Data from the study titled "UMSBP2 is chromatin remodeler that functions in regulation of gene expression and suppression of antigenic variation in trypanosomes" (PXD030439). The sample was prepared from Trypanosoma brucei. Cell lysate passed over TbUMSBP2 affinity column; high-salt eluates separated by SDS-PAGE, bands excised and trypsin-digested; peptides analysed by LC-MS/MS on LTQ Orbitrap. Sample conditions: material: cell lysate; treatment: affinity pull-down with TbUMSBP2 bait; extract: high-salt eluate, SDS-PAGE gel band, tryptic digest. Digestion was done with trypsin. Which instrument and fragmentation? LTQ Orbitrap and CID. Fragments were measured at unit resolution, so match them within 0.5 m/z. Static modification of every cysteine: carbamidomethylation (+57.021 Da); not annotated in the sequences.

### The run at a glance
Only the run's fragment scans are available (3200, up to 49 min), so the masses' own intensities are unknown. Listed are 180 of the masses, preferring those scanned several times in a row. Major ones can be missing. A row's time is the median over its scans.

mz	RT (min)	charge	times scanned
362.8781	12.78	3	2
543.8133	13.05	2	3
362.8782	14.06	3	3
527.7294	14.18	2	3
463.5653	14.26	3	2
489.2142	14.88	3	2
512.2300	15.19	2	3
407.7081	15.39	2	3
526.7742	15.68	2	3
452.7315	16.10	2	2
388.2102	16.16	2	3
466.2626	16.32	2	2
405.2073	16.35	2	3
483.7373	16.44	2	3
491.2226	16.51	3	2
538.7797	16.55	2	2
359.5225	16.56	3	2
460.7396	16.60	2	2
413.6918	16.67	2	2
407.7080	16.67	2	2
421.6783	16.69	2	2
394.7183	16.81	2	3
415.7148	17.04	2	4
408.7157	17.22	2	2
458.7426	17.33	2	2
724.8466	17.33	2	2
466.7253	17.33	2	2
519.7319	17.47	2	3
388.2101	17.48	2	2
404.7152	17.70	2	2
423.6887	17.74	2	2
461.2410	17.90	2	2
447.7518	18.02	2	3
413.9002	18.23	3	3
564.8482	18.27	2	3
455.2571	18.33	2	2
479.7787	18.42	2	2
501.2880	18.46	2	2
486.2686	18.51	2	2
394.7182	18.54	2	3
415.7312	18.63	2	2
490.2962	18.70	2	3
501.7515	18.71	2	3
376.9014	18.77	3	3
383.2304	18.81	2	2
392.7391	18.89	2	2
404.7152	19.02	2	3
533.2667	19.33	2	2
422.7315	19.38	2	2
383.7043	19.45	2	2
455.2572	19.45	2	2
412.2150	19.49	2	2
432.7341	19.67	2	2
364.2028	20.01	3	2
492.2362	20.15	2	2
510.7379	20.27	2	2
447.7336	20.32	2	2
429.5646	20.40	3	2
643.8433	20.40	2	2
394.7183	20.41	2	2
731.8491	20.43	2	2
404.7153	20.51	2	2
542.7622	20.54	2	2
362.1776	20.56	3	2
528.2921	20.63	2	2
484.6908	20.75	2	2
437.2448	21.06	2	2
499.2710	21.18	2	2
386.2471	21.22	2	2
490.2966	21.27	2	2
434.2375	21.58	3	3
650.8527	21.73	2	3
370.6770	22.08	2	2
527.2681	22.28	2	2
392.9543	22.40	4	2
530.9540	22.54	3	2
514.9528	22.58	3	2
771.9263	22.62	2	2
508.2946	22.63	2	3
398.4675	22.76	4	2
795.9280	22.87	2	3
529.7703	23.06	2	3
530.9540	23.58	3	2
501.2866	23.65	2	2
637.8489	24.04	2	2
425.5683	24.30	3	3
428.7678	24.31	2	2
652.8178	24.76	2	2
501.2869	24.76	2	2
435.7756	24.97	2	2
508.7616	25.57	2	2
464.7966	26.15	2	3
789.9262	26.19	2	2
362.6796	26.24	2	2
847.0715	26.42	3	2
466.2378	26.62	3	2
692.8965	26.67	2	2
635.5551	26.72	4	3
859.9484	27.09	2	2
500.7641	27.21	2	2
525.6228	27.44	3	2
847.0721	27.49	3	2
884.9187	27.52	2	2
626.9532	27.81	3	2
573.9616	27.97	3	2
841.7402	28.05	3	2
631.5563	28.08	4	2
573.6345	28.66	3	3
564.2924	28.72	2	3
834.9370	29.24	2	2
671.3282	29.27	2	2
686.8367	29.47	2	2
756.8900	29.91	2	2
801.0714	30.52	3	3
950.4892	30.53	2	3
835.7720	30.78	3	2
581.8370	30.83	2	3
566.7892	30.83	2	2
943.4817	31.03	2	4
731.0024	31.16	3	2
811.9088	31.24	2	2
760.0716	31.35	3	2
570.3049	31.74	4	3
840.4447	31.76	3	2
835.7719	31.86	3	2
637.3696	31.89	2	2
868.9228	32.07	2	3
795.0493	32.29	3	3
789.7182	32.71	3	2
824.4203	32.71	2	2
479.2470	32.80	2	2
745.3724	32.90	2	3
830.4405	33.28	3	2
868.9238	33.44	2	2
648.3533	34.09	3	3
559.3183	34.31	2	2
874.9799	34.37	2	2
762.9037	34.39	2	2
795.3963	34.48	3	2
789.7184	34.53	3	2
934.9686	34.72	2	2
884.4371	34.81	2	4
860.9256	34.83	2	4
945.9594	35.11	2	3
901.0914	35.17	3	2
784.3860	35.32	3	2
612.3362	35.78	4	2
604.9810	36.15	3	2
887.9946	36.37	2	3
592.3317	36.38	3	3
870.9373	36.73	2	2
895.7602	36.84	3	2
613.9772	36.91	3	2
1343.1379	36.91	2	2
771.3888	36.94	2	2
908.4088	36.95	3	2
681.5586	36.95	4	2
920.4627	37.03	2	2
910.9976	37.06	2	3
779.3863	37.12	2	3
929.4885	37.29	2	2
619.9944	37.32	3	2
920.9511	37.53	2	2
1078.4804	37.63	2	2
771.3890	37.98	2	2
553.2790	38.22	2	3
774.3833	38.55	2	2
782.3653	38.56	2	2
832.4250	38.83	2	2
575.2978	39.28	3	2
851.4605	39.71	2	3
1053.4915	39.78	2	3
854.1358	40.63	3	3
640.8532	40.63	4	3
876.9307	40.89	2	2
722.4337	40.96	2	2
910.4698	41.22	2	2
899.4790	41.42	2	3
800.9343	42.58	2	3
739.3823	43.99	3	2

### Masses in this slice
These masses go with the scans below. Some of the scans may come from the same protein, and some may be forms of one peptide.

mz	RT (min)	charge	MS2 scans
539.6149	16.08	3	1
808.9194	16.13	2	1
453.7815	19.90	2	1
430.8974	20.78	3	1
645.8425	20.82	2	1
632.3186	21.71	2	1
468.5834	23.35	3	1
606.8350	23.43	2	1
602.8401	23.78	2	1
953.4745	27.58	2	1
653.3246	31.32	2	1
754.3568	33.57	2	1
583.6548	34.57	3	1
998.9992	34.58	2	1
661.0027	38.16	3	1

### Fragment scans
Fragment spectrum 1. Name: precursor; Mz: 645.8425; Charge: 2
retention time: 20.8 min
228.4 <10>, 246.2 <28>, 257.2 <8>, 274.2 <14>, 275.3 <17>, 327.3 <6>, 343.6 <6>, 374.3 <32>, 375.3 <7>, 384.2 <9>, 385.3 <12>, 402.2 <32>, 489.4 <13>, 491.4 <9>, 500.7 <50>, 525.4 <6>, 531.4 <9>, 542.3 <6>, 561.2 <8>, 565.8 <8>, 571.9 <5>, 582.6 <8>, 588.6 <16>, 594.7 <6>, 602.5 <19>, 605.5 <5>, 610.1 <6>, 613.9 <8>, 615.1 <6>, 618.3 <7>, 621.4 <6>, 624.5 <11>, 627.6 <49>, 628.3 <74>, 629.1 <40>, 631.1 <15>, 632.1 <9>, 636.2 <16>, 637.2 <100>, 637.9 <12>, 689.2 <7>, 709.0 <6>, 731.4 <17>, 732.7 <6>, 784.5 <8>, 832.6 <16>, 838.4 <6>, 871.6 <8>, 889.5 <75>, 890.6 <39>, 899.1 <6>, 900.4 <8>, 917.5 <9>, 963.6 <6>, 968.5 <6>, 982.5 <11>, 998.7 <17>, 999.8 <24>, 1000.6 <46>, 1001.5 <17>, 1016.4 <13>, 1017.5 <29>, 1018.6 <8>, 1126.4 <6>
Peak annotations: y2 +KK 275.3 | y3 +V 374.3 | y4 +D 489.4 | y5 +L 602.5 | y6 +E 731.4 | y7 +T 832.6 | y8 +G 889.5 | y9 +Q 1017.5 | y10++ +L 565.8 | b2 +CL 274.2 | b3 +Q 402.2 | b6 +GTE 689.2 | b8 +LD 917.5 | b9 +V 1016.4 | y2-H2O 257.2 | y8-H2O 871.6 | y9-NH3 1000.6 | b3-H2O 384.2 | b3-NH3 385.3 | b5-H2O 542.3 | b7-H2O 784.5 | b8-NH3 900.4 | a2 246.2 | p-H2O++ 637.2 | y3 M+1 375.3 | y8 M+1 890.6 | y9-NH3 M+1 1001.5 | y9 M+1 1018.6
Ranked matches:
1. CLQGTELDVKK | 99%

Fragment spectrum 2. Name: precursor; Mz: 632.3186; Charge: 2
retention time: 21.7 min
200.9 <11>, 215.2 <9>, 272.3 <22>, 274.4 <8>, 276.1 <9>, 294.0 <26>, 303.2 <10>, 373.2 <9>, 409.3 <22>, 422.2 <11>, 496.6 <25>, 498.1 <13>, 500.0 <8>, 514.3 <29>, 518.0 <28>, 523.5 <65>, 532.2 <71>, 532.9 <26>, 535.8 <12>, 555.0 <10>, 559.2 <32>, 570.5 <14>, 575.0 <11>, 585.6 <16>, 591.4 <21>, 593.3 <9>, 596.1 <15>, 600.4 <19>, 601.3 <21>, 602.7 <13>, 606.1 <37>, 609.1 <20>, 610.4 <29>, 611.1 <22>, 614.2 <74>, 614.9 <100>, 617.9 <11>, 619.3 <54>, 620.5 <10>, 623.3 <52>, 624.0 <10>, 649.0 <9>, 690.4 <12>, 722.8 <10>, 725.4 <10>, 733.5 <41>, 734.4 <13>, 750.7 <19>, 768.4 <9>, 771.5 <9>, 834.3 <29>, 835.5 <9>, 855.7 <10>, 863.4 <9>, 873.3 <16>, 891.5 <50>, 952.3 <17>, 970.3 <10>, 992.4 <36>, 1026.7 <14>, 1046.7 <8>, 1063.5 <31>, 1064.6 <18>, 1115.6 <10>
Peak annotations: y2 +M[+15.9949]K 294.0 | y3 +D 409.3 | y5 +PI 619.3 | y6 +N 733.5 | y7 +T 834.3 | y8 +G 891.5 | y9 +T 992.4 | y10 +A 1063.5 | y10++ 532.2 | b2 +SI 200.9 | b3 +A 272.3 | b4 +T 373.2 | b10 970.3 | y2-H2O 276.1 | y5-H2O 601.3 | y10-NH3 1046.7 | b8-NH3 725.4 | p-H2O++ 623.3 | y6 M+1 734.4 | y10 M+1 1064.6
Ranked matches:
1. SIATGTNPIDM[+15.9949]K | 99%

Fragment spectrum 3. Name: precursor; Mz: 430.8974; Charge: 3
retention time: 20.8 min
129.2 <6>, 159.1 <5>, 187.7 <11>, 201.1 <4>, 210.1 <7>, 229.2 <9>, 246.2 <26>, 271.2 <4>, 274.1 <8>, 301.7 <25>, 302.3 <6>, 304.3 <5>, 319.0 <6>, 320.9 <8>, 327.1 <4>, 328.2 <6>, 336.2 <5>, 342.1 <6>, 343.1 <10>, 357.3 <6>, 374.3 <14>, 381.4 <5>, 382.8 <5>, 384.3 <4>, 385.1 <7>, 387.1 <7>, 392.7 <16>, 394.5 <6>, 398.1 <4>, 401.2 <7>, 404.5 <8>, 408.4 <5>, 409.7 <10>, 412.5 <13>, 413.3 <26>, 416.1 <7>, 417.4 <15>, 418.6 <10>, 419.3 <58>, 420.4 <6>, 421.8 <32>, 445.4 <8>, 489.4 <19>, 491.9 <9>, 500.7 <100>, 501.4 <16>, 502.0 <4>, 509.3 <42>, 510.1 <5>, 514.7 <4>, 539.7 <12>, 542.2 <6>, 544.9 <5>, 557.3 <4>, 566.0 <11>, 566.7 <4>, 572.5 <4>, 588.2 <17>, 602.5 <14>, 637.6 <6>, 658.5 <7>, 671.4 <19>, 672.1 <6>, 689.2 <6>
The same neutral mass as scan 1, in a different charge state and at about the same time. Recurring here: that scan's b2, b6, y3, y4, y5 and y10++.
Peak annotations: y3 +VKK 374.3 | y3++ 187.7 | y4 +D 489.4 | y5 +L 602.5 | y5++ 301.7 | y8++ +GTE 445.4 | y9++ +Q 509.3 | y10++ +L 566.0 | b2 +CL 274.1 | b6 689.2 | b6-H2O 671.4 | b7-H2O++ 392.7 | a2 246.2
Ranked matches:
1. CLQGTELDVKK | 99%

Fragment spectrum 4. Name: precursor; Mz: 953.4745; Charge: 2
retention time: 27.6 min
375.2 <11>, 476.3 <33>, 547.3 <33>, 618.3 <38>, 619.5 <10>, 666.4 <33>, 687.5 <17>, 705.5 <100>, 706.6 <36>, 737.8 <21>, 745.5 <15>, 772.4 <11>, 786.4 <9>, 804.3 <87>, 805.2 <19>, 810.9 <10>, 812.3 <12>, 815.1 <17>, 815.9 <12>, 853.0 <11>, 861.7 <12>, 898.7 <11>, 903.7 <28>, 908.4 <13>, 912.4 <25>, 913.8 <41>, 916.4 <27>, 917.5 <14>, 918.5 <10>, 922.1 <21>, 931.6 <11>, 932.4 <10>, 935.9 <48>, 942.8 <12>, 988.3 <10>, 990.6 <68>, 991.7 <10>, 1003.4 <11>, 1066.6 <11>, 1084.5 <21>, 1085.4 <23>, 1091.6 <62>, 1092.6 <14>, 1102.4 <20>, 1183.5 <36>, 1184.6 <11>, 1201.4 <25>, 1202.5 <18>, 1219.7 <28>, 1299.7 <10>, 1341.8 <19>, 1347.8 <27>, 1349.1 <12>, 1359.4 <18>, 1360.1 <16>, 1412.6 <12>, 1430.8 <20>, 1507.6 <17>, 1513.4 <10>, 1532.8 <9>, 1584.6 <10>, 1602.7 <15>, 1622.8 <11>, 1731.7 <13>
Peak annotations: y3 +AER 375.2 | y4 +T 476.3 | y5 +A 547.3 | y6 +A 618.3 | y7 +S 705.5 | y8 +V 804.3 | y9 +V 903.7 | y10 +S 990.6 | y11 +T 1091.6 | y12 +Q 1219.7 | y14 +GA 1347.8 | y15 +C 1507.6 | y16 +D 1622.8 | y17++ +V 861.7 | b9 916.4 | b10 +S 1003.4 | b11 +V 1102.4 | b15 1430.8 | b17 +TA 1602.7 | b18 +E 1731.7 | y8-H2O 786.4 | b11-H2O 1084.5 | b11-NH3 1085.4 | b12-H2O 1183.5 | b14-H2O 1341.8 | b7 or y7-H2O 687.5 | y6 M+1 619.5 | y7 M+1 706.6 | y8 M+1 805.2 | b9 M+1 917.5 | y10 M+1 991.7 | y11 M+1 1092.6 | b12-H2O M+1 1184.6
Ranked matches:
1. ALVDCGAQTSVVSAATAER | 99%

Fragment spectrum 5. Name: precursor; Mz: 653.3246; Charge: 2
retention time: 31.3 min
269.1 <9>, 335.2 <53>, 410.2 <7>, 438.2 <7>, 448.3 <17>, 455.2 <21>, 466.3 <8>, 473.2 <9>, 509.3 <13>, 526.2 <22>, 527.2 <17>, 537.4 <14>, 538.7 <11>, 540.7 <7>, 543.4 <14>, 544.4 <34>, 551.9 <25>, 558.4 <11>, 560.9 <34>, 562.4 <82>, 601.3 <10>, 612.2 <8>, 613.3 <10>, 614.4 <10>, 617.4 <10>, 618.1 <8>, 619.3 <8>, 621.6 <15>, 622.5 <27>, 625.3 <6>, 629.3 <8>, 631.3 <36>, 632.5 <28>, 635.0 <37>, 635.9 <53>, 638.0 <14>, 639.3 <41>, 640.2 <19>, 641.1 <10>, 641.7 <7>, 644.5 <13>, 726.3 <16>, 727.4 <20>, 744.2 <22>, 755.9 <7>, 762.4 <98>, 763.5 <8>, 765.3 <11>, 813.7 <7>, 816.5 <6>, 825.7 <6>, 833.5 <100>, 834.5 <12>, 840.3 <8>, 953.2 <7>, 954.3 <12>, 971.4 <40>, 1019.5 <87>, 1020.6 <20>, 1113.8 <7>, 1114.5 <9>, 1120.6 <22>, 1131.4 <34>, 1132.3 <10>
Peak annotations: y2 +CR 335.2 | y3 +L 448.3 | y4 +N 562.4 | y6 +IS 762.4 | y7 +A 833.5 | y8 +W 1019.5 | y9 +T 1120.6 | y9++ 560.9 | b4 473.2 | b9 971.4 | y7-NH3 816.5 | b4-H2O 455.2 | b5-H2O 526.2 | b6-H2O 639.3 | b7-H2O 726.3 | b7-NH3 727.4 | b8-H2O 840.3 | b10-NH3 1114.5 | a6 629.3 | b5 or y4-H2O 544.4 | p-H2O++ 644.5 | b6-H2O M+1 640.2 | y6 M+1 763.5 | y7 M+1 834.5 | y8 M+1 1020.6
Ranked matches:
1. NATWAISNLCR | 99%

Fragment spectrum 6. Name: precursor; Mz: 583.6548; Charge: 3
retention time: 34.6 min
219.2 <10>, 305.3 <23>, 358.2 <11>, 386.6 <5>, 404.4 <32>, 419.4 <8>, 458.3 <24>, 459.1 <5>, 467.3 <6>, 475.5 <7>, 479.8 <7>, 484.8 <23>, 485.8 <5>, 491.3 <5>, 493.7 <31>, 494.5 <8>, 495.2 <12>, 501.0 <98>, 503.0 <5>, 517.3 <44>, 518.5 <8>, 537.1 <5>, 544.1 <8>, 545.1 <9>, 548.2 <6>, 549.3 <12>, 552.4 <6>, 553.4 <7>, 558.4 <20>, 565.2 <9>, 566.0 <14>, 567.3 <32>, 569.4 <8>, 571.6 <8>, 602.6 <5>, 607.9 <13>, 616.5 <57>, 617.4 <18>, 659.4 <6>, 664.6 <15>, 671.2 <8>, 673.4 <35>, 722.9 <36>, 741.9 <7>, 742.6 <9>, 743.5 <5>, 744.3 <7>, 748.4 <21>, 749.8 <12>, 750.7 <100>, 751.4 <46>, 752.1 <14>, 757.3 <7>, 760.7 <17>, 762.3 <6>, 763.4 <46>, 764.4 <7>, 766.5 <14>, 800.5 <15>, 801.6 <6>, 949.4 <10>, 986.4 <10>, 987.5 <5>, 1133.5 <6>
Peak annotations: y3 +SAK 305.3 | y4 +V 404.4 | y5 +L 517.3 | y6 +V 616.5 | y7 +F 763.4 | y9++ +DA 475.5 | y14++ 760.7 | b3 +TQK 358.2 | b5 +AE 558.4 | b7 +LE 800.5 | b8++ +D 458.3 | b9++ +A 493.7 | b10 +F 1133.5 | b10++ 567.3 | b12++ +VL 673.4 | b13++ +V 722.9 | b14++ +S 766.5 | b12-H2O++ 664.6 | y5 M+1 518.5 | y6 M+1 617.4 | y7 M+1 764.4 | b7 M+1 801.6
Ranked matches:
1. TQKAELEDAFVLVSAK | 99%

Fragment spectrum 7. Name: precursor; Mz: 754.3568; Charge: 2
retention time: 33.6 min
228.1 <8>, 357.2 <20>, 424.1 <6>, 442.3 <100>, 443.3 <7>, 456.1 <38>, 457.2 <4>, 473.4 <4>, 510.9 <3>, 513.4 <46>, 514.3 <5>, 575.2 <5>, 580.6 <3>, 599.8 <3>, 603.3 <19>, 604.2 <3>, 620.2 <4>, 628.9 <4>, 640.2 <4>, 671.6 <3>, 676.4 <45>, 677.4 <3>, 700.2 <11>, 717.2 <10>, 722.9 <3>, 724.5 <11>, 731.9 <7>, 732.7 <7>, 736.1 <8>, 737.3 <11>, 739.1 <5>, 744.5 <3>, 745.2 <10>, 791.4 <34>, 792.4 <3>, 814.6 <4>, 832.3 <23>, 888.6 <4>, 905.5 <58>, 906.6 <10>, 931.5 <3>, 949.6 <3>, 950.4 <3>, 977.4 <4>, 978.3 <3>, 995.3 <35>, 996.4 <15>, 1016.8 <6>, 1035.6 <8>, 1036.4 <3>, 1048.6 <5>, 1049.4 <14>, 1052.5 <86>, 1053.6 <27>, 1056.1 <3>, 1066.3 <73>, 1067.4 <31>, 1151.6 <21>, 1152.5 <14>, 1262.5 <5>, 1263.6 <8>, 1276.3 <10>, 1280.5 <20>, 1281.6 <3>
Peak annotations: no assignments
Ranked matches: no reliable match

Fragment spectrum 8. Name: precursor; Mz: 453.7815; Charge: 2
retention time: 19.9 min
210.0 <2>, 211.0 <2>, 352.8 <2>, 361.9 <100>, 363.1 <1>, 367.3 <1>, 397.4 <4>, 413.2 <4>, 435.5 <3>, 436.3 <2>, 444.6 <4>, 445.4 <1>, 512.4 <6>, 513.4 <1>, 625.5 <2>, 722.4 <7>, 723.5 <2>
Peak annotations: y3 +THR 413.2 | y4 +V 512.4 | y6 +PL 722.4 | y6++ 361.9 | y7++ +A 397.4 | y4 M+1 513.4 | y6 M+1 723.5
Ranked matches:
1. LAPLVTHR | 99%

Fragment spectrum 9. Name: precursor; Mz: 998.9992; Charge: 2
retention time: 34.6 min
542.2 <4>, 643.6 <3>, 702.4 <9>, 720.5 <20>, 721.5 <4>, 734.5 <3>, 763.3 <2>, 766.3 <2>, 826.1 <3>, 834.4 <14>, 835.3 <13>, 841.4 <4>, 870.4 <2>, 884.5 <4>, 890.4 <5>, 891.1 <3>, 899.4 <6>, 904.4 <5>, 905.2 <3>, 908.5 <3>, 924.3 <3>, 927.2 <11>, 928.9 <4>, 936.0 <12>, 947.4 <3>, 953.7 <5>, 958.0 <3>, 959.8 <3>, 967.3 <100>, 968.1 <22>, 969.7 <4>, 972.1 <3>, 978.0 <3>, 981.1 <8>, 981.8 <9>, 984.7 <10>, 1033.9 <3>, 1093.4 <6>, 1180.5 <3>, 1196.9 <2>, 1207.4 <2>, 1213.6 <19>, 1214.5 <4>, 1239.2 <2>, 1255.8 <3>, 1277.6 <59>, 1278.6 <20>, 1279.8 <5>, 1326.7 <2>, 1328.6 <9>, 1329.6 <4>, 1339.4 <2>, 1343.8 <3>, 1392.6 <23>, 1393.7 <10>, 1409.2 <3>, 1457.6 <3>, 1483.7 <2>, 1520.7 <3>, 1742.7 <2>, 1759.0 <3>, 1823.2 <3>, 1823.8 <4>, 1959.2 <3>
Peak annotations: y8 904.4 | y10 +FE 1180.5 | y11 +P 1277.6 | y12 +D 1392.6 | y13 +K 1520.7 | y14++ +F 834.4 | b6 720.5 | b9 +PFE 1093.4 | b10 +N 1207.4 | b6-H2O 702.4 | b8-NH3 947.4 | b6 M+1 721.5 | y8 M+1 905.2 | y11 M+1 1278.6 | y12 M+1 1393.7
Ranked matches:
1. SIEFKDPFENM[+15.9949]GAQLVR | 99%

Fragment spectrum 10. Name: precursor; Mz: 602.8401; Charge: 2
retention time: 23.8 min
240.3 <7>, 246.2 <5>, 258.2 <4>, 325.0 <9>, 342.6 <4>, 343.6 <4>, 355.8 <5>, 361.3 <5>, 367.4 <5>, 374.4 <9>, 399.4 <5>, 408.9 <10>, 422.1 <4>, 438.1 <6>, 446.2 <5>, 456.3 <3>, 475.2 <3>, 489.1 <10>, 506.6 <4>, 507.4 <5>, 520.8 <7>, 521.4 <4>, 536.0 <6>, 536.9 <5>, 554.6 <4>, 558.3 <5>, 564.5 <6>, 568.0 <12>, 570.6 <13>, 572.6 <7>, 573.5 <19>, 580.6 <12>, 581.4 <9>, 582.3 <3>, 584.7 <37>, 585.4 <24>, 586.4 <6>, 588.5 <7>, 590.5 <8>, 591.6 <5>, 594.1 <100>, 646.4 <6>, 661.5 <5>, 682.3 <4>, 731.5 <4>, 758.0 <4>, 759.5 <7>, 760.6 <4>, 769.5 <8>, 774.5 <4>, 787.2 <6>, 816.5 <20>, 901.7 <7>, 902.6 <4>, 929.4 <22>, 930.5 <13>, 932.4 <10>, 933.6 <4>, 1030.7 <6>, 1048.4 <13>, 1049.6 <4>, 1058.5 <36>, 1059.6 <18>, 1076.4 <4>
Peak annotations: y4 446.2 | y10 1048.4 | b6 646.4 | b7 +L 759.5 | b8 +G 816.5 | b8++ 408.9 | b9 +L 929.4 | b10 +E 1058.5 | y2-H2O 258.2 | p-H2O++ 594.1 | b7 M+1 760.6 | b9 M+1 930.5 | y10 M+1 1049.6 | b10 M+1 1059.6
Ranked matches:
1. RPYTAGLGLEK | 98%

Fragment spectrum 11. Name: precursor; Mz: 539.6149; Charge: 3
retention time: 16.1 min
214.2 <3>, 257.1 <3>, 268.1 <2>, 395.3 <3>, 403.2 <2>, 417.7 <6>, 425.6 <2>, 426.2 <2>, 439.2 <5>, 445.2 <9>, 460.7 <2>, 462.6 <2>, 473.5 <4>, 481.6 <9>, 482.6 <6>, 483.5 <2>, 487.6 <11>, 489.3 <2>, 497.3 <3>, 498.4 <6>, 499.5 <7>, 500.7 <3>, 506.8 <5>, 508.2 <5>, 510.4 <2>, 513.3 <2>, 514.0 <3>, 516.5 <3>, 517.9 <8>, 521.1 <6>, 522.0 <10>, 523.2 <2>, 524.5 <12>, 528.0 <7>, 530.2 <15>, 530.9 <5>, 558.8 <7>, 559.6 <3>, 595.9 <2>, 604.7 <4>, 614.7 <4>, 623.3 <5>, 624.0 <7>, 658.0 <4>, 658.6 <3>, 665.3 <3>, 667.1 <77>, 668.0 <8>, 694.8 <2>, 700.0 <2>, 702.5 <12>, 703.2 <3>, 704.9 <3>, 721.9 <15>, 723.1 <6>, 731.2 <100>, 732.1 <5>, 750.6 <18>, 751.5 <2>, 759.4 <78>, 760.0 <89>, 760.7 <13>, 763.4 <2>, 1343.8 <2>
Peak annotations: y6++ 395.3 | y9++ +VEV 558.8 | y10++ +E 623.3 | y11++ +S 667.1 | y12++ +A 702.5 | y13++ +G 731.2 | y13+++ 487.6 | y14++ +G 759.4 | b3 +VGG 214.2 | y14-H2O++ 750.6 | y7++ or y11+++ 445.2 | b14+++ or y13-H2O+++ 481.6 | b14++ or y13-H2O++ 721.9
Ranked matches:
1. VGGASEVEVNEKKDR | 99%

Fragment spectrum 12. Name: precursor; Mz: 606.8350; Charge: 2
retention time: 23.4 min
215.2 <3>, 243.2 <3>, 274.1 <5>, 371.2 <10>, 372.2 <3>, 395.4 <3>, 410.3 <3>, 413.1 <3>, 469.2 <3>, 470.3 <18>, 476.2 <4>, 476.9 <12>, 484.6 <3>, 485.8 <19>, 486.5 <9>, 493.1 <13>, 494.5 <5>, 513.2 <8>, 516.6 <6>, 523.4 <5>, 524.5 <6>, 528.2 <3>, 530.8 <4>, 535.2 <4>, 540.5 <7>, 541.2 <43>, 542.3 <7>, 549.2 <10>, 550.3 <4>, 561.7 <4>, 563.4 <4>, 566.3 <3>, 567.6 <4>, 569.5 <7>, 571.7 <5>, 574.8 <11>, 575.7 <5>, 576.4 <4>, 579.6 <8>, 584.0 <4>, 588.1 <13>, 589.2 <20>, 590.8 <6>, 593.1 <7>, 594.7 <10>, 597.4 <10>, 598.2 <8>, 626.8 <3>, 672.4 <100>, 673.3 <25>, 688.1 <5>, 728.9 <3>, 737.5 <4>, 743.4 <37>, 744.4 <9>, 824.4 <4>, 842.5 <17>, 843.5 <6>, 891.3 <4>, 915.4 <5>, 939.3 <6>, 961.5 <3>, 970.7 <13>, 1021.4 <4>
Peak annotations: y2 +VR 274.1 | y6 672.4 | y7 +A 743.4 | y8 +V 842.5 | y9 +Q 970.7 | y9++ 485.8 | b2 +LE 243.2 | b3 +Q 371.2 | b4 +V 470.3 | b5 +A 541.2 | b7 +PV 737.5 | y9-H2O++ 476.9 | b5-H2O 523.4 | a2 215.2 | b3 M+1 372.2 | b5 M+1 542.3 | y6 M+1 673.3 | y7 M+1 744.4 | y8 M+1 843.5
Ranked matches:
1. LEQVAPVSDVR | 99%

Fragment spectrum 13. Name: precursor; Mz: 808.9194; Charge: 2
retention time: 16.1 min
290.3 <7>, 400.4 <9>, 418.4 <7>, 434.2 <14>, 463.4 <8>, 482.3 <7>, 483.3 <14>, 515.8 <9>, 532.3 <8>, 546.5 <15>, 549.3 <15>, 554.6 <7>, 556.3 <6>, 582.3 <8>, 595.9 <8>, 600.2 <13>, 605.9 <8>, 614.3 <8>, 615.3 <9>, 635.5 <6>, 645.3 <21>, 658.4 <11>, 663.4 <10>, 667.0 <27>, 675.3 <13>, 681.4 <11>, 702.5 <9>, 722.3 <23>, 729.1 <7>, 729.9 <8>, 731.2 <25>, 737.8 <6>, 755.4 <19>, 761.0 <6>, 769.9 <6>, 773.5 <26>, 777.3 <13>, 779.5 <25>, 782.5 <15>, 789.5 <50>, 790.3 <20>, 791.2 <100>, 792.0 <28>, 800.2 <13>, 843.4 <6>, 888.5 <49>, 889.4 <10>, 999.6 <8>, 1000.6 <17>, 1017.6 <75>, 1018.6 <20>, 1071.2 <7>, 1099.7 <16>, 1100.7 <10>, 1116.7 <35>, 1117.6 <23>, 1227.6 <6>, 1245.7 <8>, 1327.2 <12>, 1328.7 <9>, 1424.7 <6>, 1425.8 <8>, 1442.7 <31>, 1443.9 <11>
Same neutral mass as scan 11, in a different charge state and at about the same time. Shared peaks include scan 11's y11++, y12++ and y13++.
Peak annotations: y2 +DR 290.3 | y3 +K 418.4 | y4 +K 546.5 | y5 +E 675.3 | y6 +N 789.5 | y7 +V 888.5 | y8 +E 1017.6 | y9 +V 1116.7 | y10 +E 1245.7 | y11++ +S 667.0 | y12++ +A 702.5 | y13++ +G 731.2 | b7 600.2 | b14 1442.7 | y3-H2O 400.4 | y8-H2O 999.6 | y8-NH3 1000.6 | y10-H2O 1227.6 | y10-H2O++ 614.3 | b6-H2O 483.3 | b7-H2O 582.3 | b14-H2O 1424.7 | b14-NH3 1425.8 | p-H2O++ 800.2 | y6 M+1 790.3 | y7 M+1 889.4 | y8 M+1 1018.6 | y9 M+1 1117.6
Ranked matches:
1. VGGASEVEVNEKKDR | 99%

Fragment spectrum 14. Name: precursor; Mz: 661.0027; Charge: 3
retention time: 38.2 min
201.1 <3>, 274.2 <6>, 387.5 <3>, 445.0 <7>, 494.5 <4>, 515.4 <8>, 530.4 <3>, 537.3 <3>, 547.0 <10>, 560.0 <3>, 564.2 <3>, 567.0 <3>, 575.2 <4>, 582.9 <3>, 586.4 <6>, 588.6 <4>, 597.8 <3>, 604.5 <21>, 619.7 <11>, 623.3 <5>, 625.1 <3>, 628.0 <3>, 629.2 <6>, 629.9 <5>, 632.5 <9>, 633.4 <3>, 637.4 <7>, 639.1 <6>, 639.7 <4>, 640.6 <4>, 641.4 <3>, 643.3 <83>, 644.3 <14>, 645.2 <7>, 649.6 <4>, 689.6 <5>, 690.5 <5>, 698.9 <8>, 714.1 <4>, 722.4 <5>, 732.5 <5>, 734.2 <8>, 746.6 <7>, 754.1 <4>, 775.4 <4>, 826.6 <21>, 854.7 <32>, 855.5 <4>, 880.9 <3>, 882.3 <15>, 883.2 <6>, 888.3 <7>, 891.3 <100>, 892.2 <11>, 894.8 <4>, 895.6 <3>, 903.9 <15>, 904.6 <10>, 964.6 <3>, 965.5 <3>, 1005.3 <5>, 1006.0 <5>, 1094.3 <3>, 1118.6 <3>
Peak annotations: y2 +VR 274.2 | y4 +QL 515.4 | y5 +A 586.4 | y6 +G 643.3 | y8 +NM 888.3 | y10++ +FE 582.9 | y14++ 826.6 | y15++ +E 891.3 | b2 +SI 201.1 | b8 964.6 | b9++ +E 547.0 | b10++ +N 604.5 | b15++ 854.7 | b16++ +V 903.9 | y15-H2O++ or y15-NH3++ 882.3 | y6 M+1 644.3
Ranked matches:
1. SIEFKDPFENMGAQLVR | 99%

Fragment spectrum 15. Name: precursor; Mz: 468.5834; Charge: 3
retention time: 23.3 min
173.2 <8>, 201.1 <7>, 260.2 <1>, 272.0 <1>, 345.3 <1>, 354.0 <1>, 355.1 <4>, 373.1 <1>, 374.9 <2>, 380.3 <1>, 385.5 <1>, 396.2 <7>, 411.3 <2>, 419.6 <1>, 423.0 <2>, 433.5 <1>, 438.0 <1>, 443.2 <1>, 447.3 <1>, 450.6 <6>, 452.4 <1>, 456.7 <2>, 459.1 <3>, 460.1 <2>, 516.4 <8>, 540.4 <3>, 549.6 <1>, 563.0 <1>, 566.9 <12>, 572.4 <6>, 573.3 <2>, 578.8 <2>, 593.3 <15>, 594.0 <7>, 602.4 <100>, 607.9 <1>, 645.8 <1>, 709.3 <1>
Peak annotations: y9++ 516.4 | y10++ +T 566.9 | y11++ +A 602.4 | b2 +SI 201.1 | y11-H2O++ 593.3 | b4-H2O 355.1
Ranked matches:
1. SIATGTNPIDMKR | 90%

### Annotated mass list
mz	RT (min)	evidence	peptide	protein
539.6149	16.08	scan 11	VGGASEVEVNEKKDR	HSP60
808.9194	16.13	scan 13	VGGASEVEVNEKKDR	HSP60
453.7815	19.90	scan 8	LAPLVTHR	Tb06.5F5.40
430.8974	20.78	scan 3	CLQGTELDVKK	Tb06.5F5.40
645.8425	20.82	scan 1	CLQGTELDVKK	Tb06.5F5.40
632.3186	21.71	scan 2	SIATGTNPIDM[+15.9949]K	HSP60
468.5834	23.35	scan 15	SIATGTNPIDMKR	HSP60
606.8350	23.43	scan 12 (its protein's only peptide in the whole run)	LEQVAPVSDVR	Tb08.12O16.540 (rests on one peptide)
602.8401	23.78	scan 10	RPYTAGLGLEK	Dihydrolipoyl dehydrogenase (Q04933)
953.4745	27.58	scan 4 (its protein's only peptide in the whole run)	ALVDCGAQTSVVSAATAER	DNA-damage inducible protein DDI1-like protein (Q38FA2) (rests on one peptide)
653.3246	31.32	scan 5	NATWAISNLCR	Tb06.5F5.40
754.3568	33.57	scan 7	unknown	-
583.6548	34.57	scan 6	TQKAELEDAFVLVSAK	HSP60
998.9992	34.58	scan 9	SIEFKDPFENM[+15.9949]GAQLVR	HSP60
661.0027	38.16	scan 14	SIEFKDPFENMGAQLVR	HSP60

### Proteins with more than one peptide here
- Scans 1, 3, 5 and 8: 3 peptides of Importin subunit alpha (Tb06.5F5.40, Q583S0). These scans cover residues 230-240, 341-348 and 386-396 of its 533 residues.
- Scans 2, 6, 9, 11, 13, 14 and 15: 5 peptides of Chaperonin HSP60, mitochondrial (HSP60, Q37683). These scans cover residues 66-82, 113-125, 217-232 and 391-405 of its 562 residues.